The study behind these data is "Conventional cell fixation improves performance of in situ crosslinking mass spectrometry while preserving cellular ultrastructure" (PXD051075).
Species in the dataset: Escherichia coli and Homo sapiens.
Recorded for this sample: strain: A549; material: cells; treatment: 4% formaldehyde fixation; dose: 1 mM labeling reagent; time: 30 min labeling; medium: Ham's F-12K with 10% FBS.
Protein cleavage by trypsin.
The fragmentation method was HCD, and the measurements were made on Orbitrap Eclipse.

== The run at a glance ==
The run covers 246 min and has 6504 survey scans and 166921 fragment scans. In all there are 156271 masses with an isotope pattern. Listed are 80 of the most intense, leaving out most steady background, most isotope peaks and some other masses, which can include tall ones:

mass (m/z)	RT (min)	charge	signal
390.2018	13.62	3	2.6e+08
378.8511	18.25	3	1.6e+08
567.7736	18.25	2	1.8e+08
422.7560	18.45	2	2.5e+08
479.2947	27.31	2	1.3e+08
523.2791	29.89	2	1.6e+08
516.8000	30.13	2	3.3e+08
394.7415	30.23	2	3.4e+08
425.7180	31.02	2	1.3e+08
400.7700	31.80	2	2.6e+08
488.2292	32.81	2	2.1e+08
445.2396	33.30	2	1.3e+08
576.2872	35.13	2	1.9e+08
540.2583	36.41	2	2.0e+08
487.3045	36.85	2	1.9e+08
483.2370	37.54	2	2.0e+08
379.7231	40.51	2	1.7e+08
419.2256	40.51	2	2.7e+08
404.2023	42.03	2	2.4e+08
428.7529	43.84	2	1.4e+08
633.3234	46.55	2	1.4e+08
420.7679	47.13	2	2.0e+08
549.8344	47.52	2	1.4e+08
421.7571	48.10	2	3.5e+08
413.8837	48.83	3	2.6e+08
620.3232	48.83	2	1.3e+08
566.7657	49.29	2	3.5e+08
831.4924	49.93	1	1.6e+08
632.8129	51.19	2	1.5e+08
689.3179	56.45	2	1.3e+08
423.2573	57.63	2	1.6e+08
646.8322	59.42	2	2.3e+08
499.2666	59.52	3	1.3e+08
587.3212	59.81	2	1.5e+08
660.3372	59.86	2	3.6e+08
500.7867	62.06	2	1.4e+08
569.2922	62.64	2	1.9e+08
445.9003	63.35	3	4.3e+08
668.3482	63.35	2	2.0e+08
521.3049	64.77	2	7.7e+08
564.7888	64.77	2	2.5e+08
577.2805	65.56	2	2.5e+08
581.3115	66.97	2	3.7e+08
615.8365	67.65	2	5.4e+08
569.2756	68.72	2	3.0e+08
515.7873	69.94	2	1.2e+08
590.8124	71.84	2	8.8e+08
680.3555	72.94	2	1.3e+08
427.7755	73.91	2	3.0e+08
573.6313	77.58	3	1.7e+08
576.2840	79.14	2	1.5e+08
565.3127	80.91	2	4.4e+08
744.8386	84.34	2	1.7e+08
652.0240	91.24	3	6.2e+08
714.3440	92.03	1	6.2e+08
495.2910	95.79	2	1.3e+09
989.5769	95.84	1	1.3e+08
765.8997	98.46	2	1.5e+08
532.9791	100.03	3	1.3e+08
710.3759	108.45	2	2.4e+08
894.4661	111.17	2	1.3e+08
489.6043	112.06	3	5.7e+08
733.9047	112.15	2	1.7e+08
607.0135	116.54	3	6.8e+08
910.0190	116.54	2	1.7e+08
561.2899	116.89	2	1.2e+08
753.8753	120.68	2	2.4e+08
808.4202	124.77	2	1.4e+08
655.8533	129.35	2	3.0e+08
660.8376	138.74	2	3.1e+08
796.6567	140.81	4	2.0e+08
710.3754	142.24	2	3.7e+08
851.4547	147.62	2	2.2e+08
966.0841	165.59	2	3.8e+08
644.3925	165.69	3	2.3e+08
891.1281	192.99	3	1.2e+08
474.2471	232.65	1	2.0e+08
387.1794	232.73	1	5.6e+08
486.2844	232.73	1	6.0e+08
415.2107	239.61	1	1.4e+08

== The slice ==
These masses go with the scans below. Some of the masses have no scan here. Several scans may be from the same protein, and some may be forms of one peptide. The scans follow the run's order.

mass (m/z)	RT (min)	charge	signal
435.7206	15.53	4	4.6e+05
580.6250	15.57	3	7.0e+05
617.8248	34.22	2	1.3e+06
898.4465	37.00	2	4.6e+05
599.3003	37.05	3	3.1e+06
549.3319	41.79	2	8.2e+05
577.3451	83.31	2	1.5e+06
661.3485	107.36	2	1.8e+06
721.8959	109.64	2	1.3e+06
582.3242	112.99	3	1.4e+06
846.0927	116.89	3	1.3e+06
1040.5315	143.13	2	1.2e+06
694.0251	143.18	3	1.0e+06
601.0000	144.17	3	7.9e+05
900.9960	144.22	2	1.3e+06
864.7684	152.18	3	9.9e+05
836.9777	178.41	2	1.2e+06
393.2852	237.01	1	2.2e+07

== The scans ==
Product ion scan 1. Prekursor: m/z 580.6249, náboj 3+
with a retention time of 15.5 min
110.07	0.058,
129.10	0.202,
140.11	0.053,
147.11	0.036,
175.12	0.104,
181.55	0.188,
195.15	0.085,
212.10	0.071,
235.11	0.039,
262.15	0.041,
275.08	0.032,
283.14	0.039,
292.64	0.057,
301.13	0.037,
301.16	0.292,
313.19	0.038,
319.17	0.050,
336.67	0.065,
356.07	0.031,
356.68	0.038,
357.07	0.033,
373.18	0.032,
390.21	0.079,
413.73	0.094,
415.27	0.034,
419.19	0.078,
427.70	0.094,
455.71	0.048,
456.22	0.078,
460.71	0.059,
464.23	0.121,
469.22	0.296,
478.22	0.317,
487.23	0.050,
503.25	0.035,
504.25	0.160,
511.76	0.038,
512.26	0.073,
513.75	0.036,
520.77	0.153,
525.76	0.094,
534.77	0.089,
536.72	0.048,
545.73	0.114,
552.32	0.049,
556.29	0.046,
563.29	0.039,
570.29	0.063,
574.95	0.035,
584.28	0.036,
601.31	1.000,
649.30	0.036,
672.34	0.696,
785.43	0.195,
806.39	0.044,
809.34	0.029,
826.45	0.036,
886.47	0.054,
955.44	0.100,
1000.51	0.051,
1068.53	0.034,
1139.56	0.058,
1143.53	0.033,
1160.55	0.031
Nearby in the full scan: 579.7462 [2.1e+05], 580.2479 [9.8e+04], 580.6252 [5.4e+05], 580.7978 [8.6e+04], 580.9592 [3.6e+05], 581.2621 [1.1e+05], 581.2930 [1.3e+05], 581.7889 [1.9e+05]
Identified fragments: 175.12 -> y1 +R | 262.15 -> y2 +S | 319.17 -> y3 +G | 390.21 -> y4 +A | 504.25 -> y5 +N | 601.31 -> y6 +P | 301.16 -> y6^2 | 672.34 -> y7 +A | 336.67 -> y7^2 | 785.43 -> y8 +I | 886.47 -> y9 +T | 1000.51 -> y10 +N | 1160.55 -> y11 +C(+57.02) | 649.30 -> y12^2 +H | 806.39 -> y15^2 +SNI | 427.70 -> b7^2 | 955.44 -> b8 +T | 478.22 -> b8^2 | 1068.53 -> b9 +I | 534.77 -> b9^2 | 1139.56 -> b10 +A | 570.29 -> b10^2 | 373.18 -> y4-17 | 487.23 -> y5-17 | 584.28 -> y6-17 | 292.64 -> y6-17^2 | 1143.53 -> y11-17 | 563.29 -> b5-17 | 419.19 -> b7-17^2 | 469.22 -> b8-18^2 | 525.76 -> b9-18^2 | 574.95 -> p-17^3 | 212.10 -> internal-PN | 275.08 -> internal-C(+57.02)N | 283.14 -> internal-APN | 110.07 -> immonium H
Proposed peptide: KSNIHC(+57.02)NTIAPNAGSR [99%]
From: Peroxisomal multifunctional enzyme type 2 (HSD17B4, P51659)

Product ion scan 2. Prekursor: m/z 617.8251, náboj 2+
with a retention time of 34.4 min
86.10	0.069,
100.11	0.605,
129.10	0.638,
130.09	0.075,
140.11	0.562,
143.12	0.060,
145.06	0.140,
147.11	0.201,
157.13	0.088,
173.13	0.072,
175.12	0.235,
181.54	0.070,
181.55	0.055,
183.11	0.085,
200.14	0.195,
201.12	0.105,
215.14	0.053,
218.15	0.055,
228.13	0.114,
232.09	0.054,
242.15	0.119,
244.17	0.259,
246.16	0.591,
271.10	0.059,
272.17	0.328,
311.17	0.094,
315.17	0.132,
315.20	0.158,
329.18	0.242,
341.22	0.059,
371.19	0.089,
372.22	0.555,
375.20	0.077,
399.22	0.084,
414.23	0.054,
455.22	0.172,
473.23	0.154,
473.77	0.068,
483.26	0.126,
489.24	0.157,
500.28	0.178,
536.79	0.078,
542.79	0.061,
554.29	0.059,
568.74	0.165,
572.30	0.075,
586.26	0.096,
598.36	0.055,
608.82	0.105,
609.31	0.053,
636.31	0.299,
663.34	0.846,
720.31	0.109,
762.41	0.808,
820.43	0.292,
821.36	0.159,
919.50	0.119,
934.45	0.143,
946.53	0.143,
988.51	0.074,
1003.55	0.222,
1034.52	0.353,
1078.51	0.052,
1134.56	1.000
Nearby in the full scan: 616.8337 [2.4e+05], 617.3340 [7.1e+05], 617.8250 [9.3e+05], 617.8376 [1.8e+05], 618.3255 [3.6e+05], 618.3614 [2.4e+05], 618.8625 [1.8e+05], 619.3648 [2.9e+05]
Identified fragments: 147.11 -> y1 +K | 218.15 -> y2 +A | 315.20 -> y3 +P | 372.22 -> y4 +G | 500.28 -> y5 +Q | 663.34 -> y6 +Y | 762.41 -> y7 +V | 946.53 -> y8 +K(+56.03) | 473.77 -> y8^2 | 1003.55 -> y9 +G | 145.06 -> b2 +SG | 232.09 -> b3 +S | 473.23 -> b5 +GK(+56.03) | 572.30 -> b6 +V | 129.10 -> y1-18 | 130.09 -> y1-17 | 200.14 -> y2-18 | 201.12 -> y2-17 | 483.26 -> y5-17 | 536.79 -> y10-18^2 | 271.10 -> b4-18 | 455.22 -> b5-18 | 554.29 -> b6-18 | 608.82 -> p-18^2 | 609.31 -> p-17^2 | 311.17 -> internal-SGK(+56.03)-18 | 329.18 -> internal-SGK(+56.03) | 341.22 -> internal-GK(+56.03)V
Proposed peptide: SGSGK(+56.03)VYQGPAK [90%]
From: Peroxisomal multifunctional enzyme type 2 (HSD17B4, P51659)

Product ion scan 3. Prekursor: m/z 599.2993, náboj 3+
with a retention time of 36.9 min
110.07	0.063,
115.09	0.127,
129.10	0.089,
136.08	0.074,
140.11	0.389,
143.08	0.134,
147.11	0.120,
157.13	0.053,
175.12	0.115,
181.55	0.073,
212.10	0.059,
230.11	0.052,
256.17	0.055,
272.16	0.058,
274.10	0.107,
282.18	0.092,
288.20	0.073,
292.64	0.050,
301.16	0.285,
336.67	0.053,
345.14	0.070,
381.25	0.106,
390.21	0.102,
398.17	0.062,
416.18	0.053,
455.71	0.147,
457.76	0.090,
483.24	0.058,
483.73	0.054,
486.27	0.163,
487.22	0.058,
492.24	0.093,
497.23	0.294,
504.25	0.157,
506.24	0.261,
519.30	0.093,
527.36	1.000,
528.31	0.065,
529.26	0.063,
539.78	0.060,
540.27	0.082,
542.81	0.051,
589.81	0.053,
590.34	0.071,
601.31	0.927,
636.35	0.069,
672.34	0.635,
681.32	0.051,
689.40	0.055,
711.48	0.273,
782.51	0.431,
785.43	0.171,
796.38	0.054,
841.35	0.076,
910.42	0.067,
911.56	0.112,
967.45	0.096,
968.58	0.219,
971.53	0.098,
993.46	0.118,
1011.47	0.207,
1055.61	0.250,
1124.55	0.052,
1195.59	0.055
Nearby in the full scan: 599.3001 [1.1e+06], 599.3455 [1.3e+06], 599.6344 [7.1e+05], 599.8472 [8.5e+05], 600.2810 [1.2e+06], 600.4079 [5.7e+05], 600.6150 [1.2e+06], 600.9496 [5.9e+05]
Against scan 1, the neutral mass is about 56.02 Da heavier. Shared peaks include that scan's y1, y4, y5, y6, y6^2, y7, y7^2 and y8. Moved by the same mass, divided by the ion's charge: scan 1's b7^2 to 455.71, b8 to 1011.47, b8^2 to 506.24, b9 to 1124.55, b10 to 1195.59.
Identified fragments: 175.12 -> y1 +R | 390.21 -> y4 +AGS | 504.25 -> y5 +N | 601.31 -> y6 +P | 301.16 -> y6^2 | 672.34 -> y7 +A | 336.67 -> y7^2 | 785.43 -> y8 +I | 272.16 -> b2 +K(+56.03)S | 636.35 -> b5 +NIH | 796.38 -> b6 +C(+57.02) | 910.42 -> b7 +N | 455.71 -> b7^2 | 1011.47 -> b8 +T | 506.24 -> b8^2 | 1124.55 -> b9 +I | 1195.59 -> b10 +A | 487.22 -> y5-17 | 292.64 -> y6-17^2 | 993.46 -> b8-18 | 497.23 -> b8-18^2 | 157.13 -> a1 | 212.10 -> internal-PN | 282.18 -> internal-IAP | 110.07 -> immonium H
Proposed peptide: K(+56.03)SNIHC(+57.02)NTIAPNAGSR [85%]
From: Peroxisomal multifunctional enzyme type 2 (HSD17B4, P51659)

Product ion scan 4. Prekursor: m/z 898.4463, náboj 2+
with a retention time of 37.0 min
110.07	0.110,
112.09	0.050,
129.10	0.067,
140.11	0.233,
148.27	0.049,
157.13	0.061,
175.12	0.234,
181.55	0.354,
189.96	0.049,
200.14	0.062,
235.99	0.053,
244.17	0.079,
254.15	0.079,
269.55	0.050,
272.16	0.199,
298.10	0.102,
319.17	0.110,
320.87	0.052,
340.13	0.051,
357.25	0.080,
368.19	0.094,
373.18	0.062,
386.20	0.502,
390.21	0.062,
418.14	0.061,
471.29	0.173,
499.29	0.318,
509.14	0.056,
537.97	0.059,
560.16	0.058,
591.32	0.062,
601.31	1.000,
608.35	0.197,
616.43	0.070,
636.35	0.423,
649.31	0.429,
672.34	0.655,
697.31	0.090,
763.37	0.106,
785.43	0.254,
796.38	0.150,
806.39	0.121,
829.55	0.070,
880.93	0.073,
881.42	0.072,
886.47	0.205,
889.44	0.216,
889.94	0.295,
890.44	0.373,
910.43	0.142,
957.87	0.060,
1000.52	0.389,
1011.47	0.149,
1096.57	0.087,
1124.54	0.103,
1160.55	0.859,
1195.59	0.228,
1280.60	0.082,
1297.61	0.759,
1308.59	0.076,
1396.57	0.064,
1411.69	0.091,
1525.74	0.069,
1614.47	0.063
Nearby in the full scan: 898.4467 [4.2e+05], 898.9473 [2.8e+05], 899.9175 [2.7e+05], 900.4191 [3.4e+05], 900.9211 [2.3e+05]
The same neutral mass as scan 3, at another charge and at about the same time. The peaks in common include scan 3's b8, b9, b10, y1, y4, y6, y7 and y8.
Identified fragments: 175.12 -> y1 +R | 319.17 -> y3 +GS | 390.21 -> y4 +A | 601.31 -> y6 +PN | 672.34 -> y7 +A | 785.43 -> y8 +I | 886.47 -> y9 +T | 1000.52 -> y10 +N | 1160.55 -> y11 +C(+57.02) | 1297.61 -> y12 +H | 649.31 -> y12^2 | 806.39 -> y15^2 +SNI | 272.16 -> b2 +K(+56.03)S | 386.20 -> b3 +N | 499.29 -> b4 +I | 636.35 -> b5 +H | 796.38 -> b6 +C(+57.02) | 910.43 -> b7 +N | 1011.47 -> b8 +T | 1124.54 -> b9 +I | 1195.59 -> b10 +A | 373.18 -> y4-17 | 254.15 -> b2-18 | 368.19 -> b3-18 | 157.13 -> a1 | 244.17 -> a2 | 471.29 -> a4 | 608.35 -> a5 | 889.44 -> p-18^2 | 889.94 -> p-17^2 | 298.10 -> internal-HC(+57.02) | 110.07 -> immonium H | 112.09 -> immonium R-17 | 890.44 -> p-17^2 13C
Proposed peptide: K(+56.03)SNIHC(+57.02)NTIAPNAGSR [75%]; alternatively (+56.03)-KSNIHC(+57.02)NTIAPNAGSR [10%]
From: Peroxisomal multifunctional enzyme type 2 (HSD17B4, P51659)

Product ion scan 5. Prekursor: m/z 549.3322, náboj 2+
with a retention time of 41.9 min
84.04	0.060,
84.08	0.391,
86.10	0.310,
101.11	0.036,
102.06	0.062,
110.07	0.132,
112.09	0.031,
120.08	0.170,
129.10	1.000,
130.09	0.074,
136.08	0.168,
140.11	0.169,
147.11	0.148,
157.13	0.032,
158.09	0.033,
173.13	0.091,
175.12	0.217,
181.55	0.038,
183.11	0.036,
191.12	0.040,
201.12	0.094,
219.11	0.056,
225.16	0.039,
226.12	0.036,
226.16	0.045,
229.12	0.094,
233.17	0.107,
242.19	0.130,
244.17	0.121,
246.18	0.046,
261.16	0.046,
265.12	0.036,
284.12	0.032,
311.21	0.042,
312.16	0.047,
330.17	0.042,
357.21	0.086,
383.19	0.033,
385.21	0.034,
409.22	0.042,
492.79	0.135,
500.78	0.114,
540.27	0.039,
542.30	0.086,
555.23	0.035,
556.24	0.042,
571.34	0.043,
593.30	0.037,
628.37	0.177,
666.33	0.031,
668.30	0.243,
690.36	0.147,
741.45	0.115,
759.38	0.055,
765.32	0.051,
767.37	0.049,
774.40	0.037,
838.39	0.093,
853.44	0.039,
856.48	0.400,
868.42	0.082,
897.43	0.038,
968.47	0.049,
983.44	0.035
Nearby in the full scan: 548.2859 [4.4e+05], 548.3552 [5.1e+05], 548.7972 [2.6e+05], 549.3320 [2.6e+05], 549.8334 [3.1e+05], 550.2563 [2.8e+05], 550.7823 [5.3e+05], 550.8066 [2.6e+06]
Identified fragments: 147.11 -> y1 +K | 246.18 -> y2 +V | 571.34 -> y5 +PEV | 628.37 -> y6 +G | 741.45 -> y7 +I | 856.48 -> y8 +D | 492.79 -> y9^2 +K | 242.19 -> b2 +LK | 357.21 -> b3 +D | 129.10 -> y1-18 | 130.09 -> y1-17 | 225.16 -> b2-17 | 284.12 -> internal-GPE | 383.19 -> internal-DIGP | 84.04 -> immonium E-18 | 84.08 -> immonium K-17 | 86.10 -> immonium L/I | 101.11 -> immonium K | 102.06 -> immonium E
Proposed peptide: LKDIGPEVVK [99%]
From: Peroxisomal multifunctional enzyme type 2 (HSD17B4, P51659)

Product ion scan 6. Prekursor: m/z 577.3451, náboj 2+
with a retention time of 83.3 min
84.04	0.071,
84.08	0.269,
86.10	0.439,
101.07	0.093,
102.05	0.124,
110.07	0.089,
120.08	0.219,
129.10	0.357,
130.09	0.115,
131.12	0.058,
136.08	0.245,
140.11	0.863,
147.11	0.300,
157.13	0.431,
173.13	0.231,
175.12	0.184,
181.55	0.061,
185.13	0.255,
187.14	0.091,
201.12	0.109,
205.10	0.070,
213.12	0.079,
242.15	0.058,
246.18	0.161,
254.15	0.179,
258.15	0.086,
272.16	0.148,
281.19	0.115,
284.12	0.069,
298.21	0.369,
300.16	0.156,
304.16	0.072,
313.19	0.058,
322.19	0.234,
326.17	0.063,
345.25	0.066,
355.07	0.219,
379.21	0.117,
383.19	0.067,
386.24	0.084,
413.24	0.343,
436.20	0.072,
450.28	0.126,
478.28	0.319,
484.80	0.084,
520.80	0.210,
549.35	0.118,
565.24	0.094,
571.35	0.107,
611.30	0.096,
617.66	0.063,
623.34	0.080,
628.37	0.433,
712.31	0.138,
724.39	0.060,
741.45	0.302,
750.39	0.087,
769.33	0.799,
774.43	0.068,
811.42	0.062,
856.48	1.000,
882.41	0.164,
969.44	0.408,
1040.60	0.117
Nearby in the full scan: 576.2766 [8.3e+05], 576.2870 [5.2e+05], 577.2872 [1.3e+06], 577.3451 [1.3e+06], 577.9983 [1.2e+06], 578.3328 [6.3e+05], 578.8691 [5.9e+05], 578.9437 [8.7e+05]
Against scan 5, this peptide measures about 56.03 Da heavier. Shared peaks include scan 5's y1, y2, y5, y6, y7 and y8. Moved by the same mass, divided by the ion's charge: that scan's b2 to 298.21, b3 to 413.24, y9^2 to 520.80.
Identified fragments: 147.11 -> y1 +K | 246.18 -> y2 +V | 345.25 -> y3 +V | 571.35 -> y5 +PE | 628.37 -> y6 +G | 741.45 -> y7 +I | 856.48 -> y8 +D | 1040.60 -> y9 +K(+56.03) | 520.80 -> y9^2 | 298.21 -> b2 +LK(+56.03) | 413.24 -> b3 +D | 129.10 -> y1-18 | 130.09 -> y1-17 | 281.19 -> b2-17 | 284.12 -> internal-GPE | 326.17 -> internal-PEV | 383.19 -> internal-DIGP | 84.04 -> immonium E-18 | 84.08 -> immonium K-17 | 86.10 -> immonium L/I | 102.05 -> immonium E
Proposed peptide: LK(+56.03)DIGPEVVK [90%]
From: Peroxisomal multifunctional enzyme type 2 (HSD17B4, P51659)

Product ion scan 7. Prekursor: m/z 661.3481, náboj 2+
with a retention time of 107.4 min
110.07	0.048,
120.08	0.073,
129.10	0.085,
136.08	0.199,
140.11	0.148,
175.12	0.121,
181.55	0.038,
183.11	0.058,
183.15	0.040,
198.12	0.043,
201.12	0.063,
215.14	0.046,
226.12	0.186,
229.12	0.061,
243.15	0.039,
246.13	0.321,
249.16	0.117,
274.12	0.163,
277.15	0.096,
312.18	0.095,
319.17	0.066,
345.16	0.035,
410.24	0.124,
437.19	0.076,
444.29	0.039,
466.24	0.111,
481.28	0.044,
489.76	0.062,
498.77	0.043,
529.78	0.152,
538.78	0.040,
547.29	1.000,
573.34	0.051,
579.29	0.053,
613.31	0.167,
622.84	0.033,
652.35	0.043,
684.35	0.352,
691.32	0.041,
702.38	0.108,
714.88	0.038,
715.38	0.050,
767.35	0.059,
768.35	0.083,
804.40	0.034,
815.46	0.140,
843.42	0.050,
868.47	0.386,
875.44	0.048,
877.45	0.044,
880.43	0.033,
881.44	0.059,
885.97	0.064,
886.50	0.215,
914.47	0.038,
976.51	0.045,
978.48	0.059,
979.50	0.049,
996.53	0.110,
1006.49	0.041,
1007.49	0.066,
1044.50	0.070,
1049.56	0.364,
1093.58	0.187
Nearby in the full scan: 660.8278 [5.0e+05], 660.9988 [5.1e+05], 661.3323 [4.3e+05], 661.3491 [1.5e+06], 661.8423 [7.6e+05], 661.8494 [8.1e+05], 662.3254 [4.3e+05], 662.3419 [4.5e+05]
Identified fragments: 175.12 -> y1 +R | 319.17 -> y3 +SG | 466.24 -> y4 +F | 613.31 -> y5 +F | 684.35 -> y6 +A | 868.47 -> y7 +K(+56.03) | 996.53 -> y8 +Q | 498.77 -> y8^2 | 1093.58 -> y9 +P | 547.29 -> y9^2 | 229.12 -> b2 +LD | 979.50 -> y8-17 | 489.76 -> y8-18^2 | 538.78 -> y9-17^2 | 201.12 -> a2 | 198.12 -> internal-PQ-28 | 226.12 -> internal-PQ | 410.24 -> internal-PQK(+56.03) | 481.28 -> internal-PQK(+56.03)A | 120.08 -> immonium F
Proposed peptide: LDPQK(+56.03)AFFSGR [90%]
From: Peroxisomal multifunctional enzyme type 2 (HSD17B4, P51659)

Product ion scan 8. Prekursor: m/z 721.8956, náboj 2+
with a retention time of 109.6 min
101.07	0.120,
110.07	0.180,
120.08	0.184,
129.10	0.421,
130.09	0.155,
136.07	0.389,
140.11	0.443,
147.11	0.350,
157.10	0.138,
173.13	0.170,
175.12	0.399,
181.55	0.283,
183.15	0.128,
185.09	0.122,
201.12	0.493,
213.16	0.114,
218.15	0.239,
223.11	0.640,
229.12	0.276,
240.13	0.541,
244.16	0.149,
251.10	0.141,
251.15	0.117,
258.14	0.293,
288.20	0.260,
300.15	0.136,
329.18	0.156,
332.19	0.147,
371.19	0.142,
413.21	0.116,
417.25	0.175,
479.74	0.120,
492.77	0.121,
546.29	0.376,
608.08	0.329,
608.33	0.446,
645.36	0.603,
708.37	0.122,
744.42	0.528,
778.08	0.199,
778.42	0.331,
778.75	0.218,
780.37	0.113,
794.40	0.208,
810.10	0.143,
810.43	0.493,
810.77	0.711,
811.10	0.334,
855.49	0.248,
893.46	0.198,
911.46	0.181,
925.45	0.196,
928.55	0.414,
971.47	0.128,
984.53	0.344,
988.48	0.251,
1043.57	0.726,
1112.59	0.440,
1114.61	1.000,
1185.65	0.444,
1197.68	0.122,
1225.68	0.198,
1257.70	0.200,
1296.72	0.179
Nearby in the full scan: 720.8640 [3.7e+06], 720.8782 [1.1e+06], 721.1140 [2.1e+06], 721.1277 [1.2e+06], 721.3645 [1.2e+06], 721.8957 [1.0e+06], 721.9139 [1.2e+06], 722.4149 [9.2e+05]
Identified fragments: 175.12 -> y1 +R | 288.20 -> y2 +I | 417.25 -> y3 +E | 546.29 -> y4 +E | 645.36 -> y5 +V | 744.42 -> y6 +V | 928.55 -> y7 +K(+56.03) | 1043.57 -> y8 +D | 1114.61 -> y9 +A | 1185.65 -> y10 +A | 258.14 -> b3 +GSL | 329.18 -> b4 +A | 240.13 -> b3-18 | 371.19 -> internal-ADK(+56.03)
Proposed peptide: GSLAADK(+56.03)VVEEIR [90%]
From: Peroxisomal multifunctional enzyme type 2 (HSD17B4, P51659)

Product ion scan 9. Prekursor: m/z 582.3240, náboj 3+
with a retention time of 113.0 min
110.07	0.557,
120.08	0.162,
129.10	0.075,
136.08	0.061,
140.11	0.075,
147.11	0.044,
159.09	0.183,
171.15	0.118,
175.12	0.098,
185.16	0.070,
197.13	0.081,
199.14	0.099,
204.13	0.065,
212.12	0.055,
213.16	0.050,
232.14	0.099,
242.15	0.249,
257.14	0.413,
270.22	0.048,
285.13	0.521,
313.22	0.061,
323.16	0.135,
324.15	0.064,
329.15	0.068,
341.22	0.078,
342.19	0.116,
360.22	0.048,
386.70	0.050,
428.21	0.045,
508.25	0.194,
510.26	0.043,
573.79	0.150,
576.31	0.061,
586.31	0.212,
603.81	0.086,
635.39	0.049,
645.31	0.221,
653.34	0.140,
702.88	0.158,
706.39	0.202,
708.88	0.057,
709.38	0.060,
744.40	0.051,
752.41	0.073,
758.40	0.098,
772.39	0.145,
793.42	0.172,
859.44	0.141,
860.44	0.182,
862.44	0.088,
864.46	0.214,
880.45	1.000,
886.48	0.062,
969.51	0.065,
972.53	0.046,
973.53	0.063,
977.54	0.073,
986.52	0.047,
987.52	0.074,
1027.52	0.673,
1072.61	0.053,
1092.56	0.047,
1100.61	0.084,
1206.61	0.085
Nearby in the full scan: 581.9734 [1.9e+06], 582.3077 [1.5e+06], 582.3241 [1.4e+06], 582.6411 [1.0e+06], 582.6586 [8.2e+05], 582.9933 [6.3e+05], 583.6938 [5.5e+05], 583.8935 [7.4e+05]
Identified fragments: 147.11 -> y1 +K | 204.13 -> y2 +G | 360.22 -> y4 +GV | 635.39 -> y6 +FK | 864.46 -> y9 +GGD | 977.54 -> y10 +L | 1092.56 -> y11 +D | 1206.61 -> y12 +N | 603.81 -> y12^2 | 653.34 -> y13^2 +V | 702.88 -> y14^2 +V | 752.41 -> y15^2 +V | 242.15 -> b3 +GAL | 341.22 -> b4 +V | 129.10 -> y1-18 | 313.22 -> a4 | 120.08 -> immonium F
Proposed peptide: GALVVVNDLGGDFKGVGK [99%]
From: Peroxisomal multifunctional enzyme type 2 (HSD17B4, P51659)
Probable second peptide in the scan: RGQPFWLTLHFEGR, 3+, precursor 581.97. Ions: 175.12 -> y1 | 232.14 -> y2 | 342.19 -> b3 | 508.25 -> y4 | 586.31 -> b5 | 645.31 -> y5 | 758.40 -> y6 | 772.39 -> b6 | 859.44 -> y7 | 972.53 -> y8 | 986.52 -> b8

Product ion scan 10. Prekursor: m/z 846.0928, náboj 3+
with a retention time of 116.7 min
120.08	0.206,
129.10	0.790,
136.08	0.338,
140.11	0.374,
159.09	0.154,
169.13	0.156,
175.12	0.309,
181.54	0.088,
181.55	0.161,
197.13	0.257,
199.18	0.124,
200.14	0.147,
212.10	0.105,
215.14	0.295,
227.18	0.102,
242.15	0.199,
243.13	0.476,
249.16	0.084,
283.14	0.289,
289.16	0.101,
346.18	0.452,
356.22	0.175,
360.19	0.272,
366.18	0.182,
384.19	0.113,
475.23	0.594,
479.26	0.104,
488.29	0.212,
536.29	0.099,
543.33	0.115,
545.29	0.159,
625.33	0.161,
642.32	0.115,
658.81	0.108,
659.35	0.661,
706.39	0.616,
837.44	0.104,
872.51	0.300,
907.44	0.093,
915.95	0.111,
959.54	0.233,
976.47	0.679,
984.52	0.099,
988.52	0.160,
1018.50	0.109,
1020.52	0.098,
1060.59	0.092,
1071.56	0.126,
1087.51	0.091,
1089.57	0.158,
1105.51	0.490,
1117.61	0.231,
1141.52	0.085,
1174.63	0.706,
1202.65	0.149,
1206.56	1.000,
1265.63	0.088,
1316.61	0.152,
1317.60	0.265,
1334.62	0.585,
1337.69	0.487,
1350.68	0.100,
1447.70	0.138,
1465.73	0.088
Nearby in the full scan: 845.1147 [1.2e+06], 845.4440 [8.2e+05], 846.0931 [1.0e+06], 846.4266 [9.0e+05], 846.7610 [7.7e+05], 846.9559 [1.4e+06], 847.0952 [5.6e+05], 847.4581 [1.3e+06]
Identified fragments: 175.12 -> y1 +R | 289.16 -> y2 +N | 346.18 -> y3 +G | 475.23 -> y4 +E | 659.35 -> y5 +K(+56.03) | 976.47 -> y7 +MW | 1105.51 -> y8 +E | 1206.56 -> y9 +T | 1334.62 -> y10 +Q | 1447.70 -> y11 +L | 915.95 -> y15^2 | 543.33 -> b5 | 706.39 -> b6 +Y | 988.52 -> b9 +PGQ | 1089.57 -> b10 +T | 545.29 -> b10^2 | 1202.65 -> b11 +L | 642.32 -> y5-17 | 1316.61 -> y10-18 | 1317.60 -> y10-17 | 658.81 -> y10-18^2 | 907.44 -> y15-17^2 | 1071.56 -> b10-18 | 536.29 -> b10-18^2 | 169.13 -> internal-PV-28 | 197.13 -> internal-PV | 200.14 -> internal-AK | 215.14 -> internal-TL | 242.15 -> internal-LQ | 283.14 -> internal-PGQ | 360.19 -> internal-PVY | 384.19 -> internal-PGQT | 488.29 -> internal-KPVY | 625.33 -> internal-PGQTLQ | 120.08 -> immonium F | 136.08 -> immonium Y | 159.09 -> immonium W
Proposed peptide: FAKPVYPGQTLQTEMWK(+56.03)EGNR [90%]
From: Peroxisomal multifunctional enzyme type 2 (HSD17B4, P51659)

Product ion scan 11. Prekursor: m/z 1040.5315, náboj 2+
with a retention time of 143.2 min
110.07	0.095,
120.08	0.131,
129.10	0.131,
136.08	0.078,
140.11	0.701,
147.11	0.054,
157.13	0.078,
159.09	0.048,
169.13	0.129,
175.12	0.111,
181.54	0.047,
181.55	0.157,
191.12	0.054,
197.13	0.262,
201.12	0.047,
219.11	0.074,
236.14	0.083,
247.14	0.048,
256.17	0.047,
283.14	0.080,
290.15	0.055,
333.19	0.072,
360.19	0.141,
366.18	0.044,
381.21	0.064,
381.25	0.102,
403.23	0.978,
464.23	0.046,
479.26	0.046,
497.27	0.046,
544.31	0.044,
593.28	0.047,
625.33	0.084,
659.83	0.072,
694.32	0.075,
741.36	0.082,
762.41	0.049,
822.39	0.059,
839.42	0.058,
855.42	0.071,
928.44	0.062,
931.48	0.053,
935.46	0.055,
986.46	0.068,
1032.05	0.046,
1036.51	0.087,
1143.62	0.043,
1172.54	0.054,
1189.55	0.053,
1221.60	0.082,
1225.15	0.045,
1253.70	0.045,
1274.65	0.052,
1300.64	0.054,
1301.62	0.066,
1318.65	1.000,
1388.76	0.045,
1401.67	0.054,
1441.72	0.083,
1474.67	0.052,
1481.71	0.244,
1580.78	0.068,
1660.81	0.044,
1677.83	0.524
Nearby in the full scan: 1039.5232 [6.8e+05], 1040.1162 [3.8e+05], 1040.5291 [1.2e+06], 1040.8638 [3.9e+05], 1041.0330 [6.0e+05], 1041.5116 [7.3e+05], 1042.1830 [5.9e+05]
Identified fragments: 147.11 -> y1 +K | 333.19 -> y2 +W | 464.23 -> y3 +M | 593.28 -> y4 +E | 694.32 -> y5 +T | 822.39 -> y6 +Q | 935.46 -> y7 +L | 1036.51 -> y8 +T | 1221.60 -> y10 +GQ | 1318.65 -> y11 +P | 659.83 -> y11^2 | 1481.71 -> y12 +Y | 741.36 -> y12^2 | 1580.78 -> y13 +V | 1677.83 -> y14 +P | 839.42 -> y14^2 | 931.48 -> y15^2 +K(+56.03) | 219.11 -> b2 +FA | 403.23 -> b3 +K(+56.03) | 762.41 -> b6 +PVY | 129.10 -> y1-18 | 1300.64 -> y11-18 | 1301.62 -> y11-17 | 1660.81 -> y14-17 | 191.12 -> a2 | 169.13 -> internal-PV-28 | 197.13 -> internal-PV | 256.17 -> internal-AK(+56.03) | 283.14 -> internal-PGQ | 360.19 -> internal-PVY | 381.25 -> internal-K(+56.03)PV | 497.27 -> internal-PGQTL | 544.31 -> internal-K(+56.03)PVY | 625.33 -> internal-PGQTLQ | 120.08 -> immonium F | 136.08 -> immonium Y | 159.09 -> immonium W
Proposed peptide: FAK(+56.03)PVYPGQTLQTEMWK [90%]
From: Peroxisomal multifunctional enzyme type 2 (HSD17B4, P51659)

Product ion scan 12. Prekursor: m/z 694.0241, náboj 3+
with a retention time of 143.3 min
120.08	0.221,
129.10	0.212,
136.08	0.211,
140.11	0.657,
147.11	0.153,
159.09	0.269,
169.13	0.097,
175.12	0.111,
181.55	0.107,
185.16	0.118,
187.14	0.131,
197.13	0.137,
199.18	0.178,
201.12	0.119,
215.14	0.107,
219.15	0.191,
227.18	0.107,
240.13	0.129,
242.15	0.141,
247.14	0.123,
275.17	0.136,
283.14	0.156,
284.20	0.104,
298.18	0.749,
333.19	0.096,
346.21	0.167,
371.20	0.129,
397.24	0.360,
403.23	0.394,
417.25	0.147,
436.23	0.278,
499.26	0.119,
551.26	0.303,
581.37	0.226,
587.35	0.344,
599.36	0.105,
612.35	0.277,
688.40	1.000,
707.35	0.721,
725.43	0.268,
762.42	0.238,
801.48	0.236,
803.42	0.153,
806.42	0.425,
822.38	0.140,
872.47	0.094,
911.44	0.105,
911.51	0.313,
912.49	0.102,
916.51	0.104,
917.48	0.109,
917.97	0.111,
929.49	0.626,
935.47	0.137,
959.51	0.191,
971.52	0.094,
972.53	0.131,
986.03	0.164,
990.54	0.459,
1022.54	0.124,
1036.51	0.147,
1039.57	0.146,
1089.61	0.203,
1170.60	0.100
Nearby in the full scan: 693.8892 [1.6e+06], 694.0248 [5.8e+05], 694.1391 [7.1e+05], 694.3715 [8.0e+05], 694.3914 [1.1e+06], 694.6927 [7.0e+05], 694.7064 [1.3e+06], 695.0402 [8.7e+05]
The same neutral mass as scan 11, in a different charge state and at about the same time. Shared peaks include that scan's b3, b6, y1, y2, y6, y7 and y8.
Identified fragments: 147.11 -> y1 +K | 333.19 -> y2 +W | 822.38 -> y6 | 935.47 -> y7 +L | 1036.51 -> y8 +T | 403.23 -> b3 +FAK(+56.03) | 599.36 -> b5 +PV | 762.42 -> b6 +Y | 129.10 -> y1-18 | 120.08 -> immonium F | 136.08 -> immonium Y | 159.09 -> immonium W
Proposed peptide: FAK(+56.03)PVYPGQTLQTEMWK [70%]
From: Peroxisomal multifunctional enzyme type 2 (HSD17B4, P51659), if the peptide is right

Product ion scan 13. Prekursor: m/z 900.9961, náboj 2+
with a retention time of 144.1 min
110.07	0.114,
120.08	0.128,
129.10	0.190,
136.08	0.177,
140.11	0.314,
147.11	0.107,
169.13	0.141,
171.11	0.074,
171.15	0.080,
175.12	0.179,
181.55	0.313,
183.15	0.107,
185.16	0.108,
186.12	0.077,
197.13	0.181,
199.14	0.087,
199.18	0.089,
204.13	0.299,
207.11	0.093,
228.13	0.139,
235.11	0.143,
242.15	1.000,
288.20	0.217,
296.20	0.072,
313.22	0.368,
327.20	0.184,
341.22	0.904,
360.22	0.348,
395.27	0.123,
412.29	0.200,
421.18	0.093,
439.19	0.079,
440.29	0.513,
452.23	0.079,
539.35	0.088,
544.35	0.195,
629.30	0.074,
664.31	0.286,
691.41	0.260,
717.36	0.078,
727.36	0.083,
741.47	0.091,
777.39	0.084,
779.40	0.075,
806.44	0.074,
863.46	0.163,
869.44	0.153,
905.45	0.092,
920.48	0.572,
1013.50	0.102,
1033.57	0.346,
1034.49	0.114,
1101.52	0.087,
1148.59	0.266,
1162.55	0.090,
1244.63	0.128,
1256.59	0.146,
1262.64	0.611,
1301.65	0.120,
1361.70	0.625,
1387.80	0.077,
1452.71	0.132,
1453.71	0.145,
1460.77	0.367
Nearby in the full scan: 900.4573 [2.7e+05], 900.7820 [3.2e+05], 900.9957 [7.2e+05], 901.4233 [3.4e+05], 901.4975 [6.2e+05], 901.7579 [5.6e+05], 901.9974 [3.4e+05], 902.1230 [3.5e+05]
Relative to scan 9, the neutral mass is about 56.03 Da heavier. Shared peaks include that scan's b3, b4, y1, y2 and y4. Shifted by that mass: that scan's y6 to 691.41, y9 to 920.48, y10 to 1033.57, y11 to 1148.59, y12 to 1262.64.
Identified fragments: 147.11 -> y1 +K | 204.13 -> y2 +G | 360.22 -> y4 +GV | 544.35 -> y5 +K(+56.03) | 691.41 -> y6 +F | 806.44 -> y7 +D | 863.46 -> y8 +G | 920.48 -> y9 +G | 1033.57 -> y10 +L | 1148.59 -> y11 +D | 1262.64 -> y12 +N | 1361.70 -> y13 +V | 1460.77 -> y14 +V | 242.15 -> b3 +GAL | 341.22 -> b4 +V | 440.29 -> b5 +V | 539.35 -> b6 +V | 129.10 -> y1-18 | 186.12 -> y2-18 | 1244.63 -> y12-18 | 313.22 -> a4 | 412.29 -> a5 | 171.11 -> internal-LG | 171.15 -> internal-VV-28 | 199.14 -> internal-VV | 228.13 -> internal-LGG | 120.08 -> immonium F
Proposed peptide: GALVVVNDLGGDFK(+56.03)GVGK [90%]
From: Peroxisomal multifunctional enzyme type 2 (HSD17B4, P51659)

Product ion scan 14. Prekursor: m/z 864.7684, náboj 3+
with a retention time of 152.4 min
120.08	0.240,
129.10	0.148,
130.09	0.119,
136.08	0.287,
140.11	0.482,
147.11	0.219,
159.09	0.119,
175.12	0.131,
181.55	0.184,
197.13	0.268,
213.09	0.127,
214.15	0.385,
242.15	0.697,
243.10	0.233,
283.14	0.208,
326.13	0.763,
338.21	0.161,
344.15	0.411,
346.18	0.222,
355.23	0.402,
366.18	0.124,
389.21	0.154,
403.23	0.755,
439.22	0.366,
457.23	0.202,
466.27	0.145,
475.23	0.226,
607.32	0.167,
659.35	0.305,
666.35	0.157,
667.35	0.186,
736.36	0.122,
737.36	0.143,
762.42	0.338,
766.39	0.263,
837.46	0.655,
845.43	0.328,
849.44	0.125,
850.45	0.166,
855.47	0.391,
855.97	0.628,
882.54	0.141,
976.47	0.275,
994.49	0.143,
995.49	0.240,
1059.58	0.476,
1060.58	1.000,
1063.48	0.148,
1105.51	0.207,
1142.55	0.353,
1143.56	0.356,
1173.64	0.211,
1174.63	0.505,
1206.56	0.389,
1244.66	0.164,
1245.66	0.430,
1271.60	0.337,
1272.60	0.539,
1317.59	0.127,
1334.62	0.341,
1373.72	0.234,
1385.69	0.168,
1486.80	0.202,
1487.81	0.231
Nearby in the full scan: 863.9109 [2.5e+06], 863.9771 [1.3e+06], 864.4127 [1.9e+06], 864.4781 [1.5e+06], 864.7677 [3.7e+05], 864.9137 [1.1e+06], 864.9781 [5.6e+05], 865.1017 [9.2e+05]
Against scan 10, the neutral mass is about 56.03 Da heavier. The peaks in common include scan 10's y1, y3, y4, y5, y7, y8, y9 and y10. Moved by the same mass: that scan's b6 to 762.42.
Identified fragments: 175.12 -> y1 +R | 346.18 -> y3 +GN | 475.23 -> y4 +E | 659.35 -> y5 +K(+56.03) | 845.43 -> y6 +W | 976.47 -> y7 +M | 1105.51 -> y8 +E | 1206.56 -> y9 +T | 1334.62 -> y10 +Q | 403.23 -> b3 +FAK(+56.03) | 762.42 -> b6 +PVY | 1317.59 -> y10-17 | 1143.56 -> b19-18^2 | 283.14 -> internal-PGQ | 120.08 -> immonium F | 136.08 -> immonium Y | 159.09 -> immonium W
Proposed peptide: FAK(+56.03)PVYPGQTLQTEMWK(+56.03)EGNR [90%]
From: Peroxisomal multifunctional enzyme type 2 (HSD17B4, P51659)

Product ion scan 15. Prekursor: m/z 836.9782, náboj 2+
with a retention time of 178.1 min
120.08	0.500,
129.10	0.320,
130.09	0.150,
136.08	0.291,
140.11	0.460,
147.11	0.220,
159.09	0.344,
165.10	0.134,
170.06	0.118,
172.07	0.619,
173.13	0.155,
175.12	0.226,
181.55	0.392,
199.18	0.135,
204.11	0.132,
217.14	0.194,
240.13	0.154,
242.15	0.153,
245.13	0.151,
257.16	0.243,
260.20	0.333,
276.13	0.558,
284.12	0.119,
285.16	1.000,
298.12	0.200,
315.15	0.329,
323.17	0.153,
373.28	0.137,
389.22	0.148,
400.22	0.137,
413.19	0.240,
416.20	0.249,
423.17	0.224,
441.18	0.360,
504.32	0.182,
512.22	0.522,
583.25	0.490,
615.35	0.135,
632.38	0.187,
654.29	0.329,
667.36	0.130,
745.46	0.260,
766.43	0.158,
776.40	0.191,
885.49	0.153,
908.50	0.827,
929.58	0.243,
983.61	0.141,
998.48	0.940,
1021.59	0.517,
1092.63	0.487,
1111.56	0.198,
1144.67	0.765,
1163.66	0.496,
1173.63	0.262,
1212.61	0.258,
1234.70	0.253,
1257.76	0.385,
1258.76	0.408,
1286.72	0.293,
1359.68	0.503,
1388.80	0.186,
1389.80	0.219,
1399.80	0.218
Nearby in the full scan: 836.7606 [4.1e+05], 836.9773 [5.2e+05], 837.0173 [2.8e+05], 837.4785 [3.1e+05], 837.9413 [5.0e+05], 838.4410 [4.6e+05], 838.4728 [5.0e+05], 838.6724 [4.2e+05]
Identified fragments: 147.11 -> y1 +K | 260.20 -> y2 +L | 373.28 -> y3 +I | 504.32 -> y4 +M | 632.38 -> y5 +Q | 745.46 -> y6 +L | 929.58 -> y7 +K(+56.03) | 1144.67 -> y9 +SQ | 1257.76 -> y10 +L | 1388.80 -> y11 +M | 172.07 -> b2 +GN | 285.16 -> b3 +I | 416.20 -> b4 +M | 129.10 -> y1-18 | 130.09 -> y1-17 | 615.35 -> y5-17 | 257.16 -> a3 | 400.22 -> internal-SQK(+56.03) | 1258.76 -> y10 13C | 1389.80 -> y11 13C
Proposed peptide: GNIMLSQK(+56.03)LQMILK [90%]
From: Peroxisomal multifunctional enzyme type 2 (HSD17B4, P51659)

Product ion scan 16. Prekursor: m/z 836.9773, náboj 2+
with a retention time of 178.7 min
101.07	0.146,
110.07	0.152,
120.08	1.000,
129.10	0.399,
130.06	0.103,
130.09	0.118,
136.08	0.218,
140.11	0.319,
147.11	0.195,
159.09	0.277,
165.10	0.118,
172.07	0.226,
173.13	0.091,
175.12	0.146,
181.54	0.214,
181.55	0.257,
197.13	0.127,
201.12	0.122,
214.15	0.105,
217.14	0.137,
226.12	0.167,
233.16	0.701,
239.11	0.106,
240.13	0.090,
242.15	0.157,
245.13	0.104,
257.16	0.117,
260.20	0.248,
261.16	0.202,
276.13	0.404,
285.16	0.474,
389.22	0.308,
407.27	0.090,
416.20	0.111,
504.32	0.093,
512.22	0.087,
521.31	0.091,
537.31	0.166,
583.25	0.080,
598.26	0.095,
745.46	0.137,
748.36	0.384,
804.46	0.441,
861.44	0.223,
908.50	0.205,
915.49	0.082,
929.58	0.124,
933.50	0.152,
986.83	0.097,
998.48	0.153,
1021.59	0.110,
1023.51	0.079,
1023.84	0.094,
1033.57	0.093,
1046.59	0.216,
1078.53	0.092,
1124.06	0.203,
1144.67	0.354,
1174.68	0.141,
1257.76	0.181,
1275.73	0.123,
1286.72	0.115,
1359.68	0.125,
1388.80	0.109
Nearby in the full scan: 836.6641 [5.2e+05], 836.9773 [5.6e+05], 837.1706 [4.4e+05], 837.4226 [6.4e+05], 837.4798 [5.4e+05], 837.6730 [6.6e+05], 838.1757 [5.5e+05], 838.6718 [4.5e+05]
The same precursor as scan 15. The peaks in common include scan 15's y1, y2, y4, y6, y7, y9, y10 and y11.
Identified fragments: 147.11 -> y1 +K | 260.20 -> y2 +L | 504.32 -> y4 +MI | 745.46 -> y6 +LQ | 929.58 -> y7 +K(+56.03) | 1144.67 -> y9 +SQ | 1257.76 -> y10 +L | 1388.80 -> y11 +M | 172.07 -> b2 +GN | 285.16 -> b3 +I | 416.20 -> b4 +M | 129.10 -> y1-18 | 130.09 -> y1-17 | 257.16 -> a3 | 101.07 -> immonium Q
Proposed peptide: GNIMLSQK(+56.03)LQMILK [90%]
From: Peroxisomal multifunctional enzyme type 2 (HSD17B4, P51659)

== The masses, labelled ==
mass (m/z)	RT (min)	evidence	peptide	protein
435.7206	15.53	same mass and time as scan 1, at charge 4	KSNIHC(+57.02)NTIAPNAGSR	HSD17B4
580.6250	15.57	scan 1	KSNIHC(+57.02)NTIAPNAGSR	HSD17B4
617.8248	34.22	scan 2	SGSGK(+56.03)VYQGPAK	HSD17B4
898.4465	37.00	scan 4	K(+56.03)SNIHC(+57.02)NTIAPNAGSR (site uncertain)	HSD17B4
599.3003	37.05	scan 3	K(+56.03)SNIHC(+57.02)NTIAPNAGSR	HSD17B4
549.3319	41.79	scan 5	LKDIGPEVVK	HSD17B4
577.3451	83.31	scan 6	LK(+56.03)DIGPEVVK	HSD17B4
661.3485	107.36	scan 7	LDPQK(+56.03)AFFSGR	HSD17B4
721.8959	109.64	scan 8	GSLAADK(+56.03)VVEEIR	HSD17B4
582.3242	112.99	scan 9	GALVVVNDLGGDFKGVGK	HSD17B4
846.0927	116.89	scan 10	FAKPVYPGQTLQTEMWK(+56.03)EGNR	HSD17B4
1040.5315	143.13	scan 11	FAK(+56.03)PVYPGQTLQTEMWK	HSD17B4
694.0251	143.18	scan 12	FAK(+56.03)PVYPGQTLQTEMWK (uncertain)	HSD17B4, if the peptide is right
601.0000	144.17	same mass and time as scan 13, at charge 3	GALVVVNDLGGDFK(+56.03)GVGK	HSD17B4
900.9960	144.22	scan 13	GALVVVNDLGGDFK(+56.03)GVGK	HSD17B4
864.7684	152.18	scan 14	FAK(+56.03)PVYPGQTLQTEMWK(+56.03)EGNR	HSD17B4
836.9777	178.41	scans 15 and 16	GNIMLSQK(+56.03)LQMILK	HSD17B4
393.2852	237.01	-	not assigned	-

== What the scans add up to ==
- Scans 1, 2, 3, 4, 5, 6, 7, 8, 9, 10, 11, 13, 14, 15 and 16: 9 peptides of Peroxisomal multifunctional enzyme type 2 (HSD17B4, P51659). These scans cover residues 33-63, 184-199, 563-583, 635-644, 670-681, 703-713 and 718-731 of its 736 residues. Scan 12 may belong here too.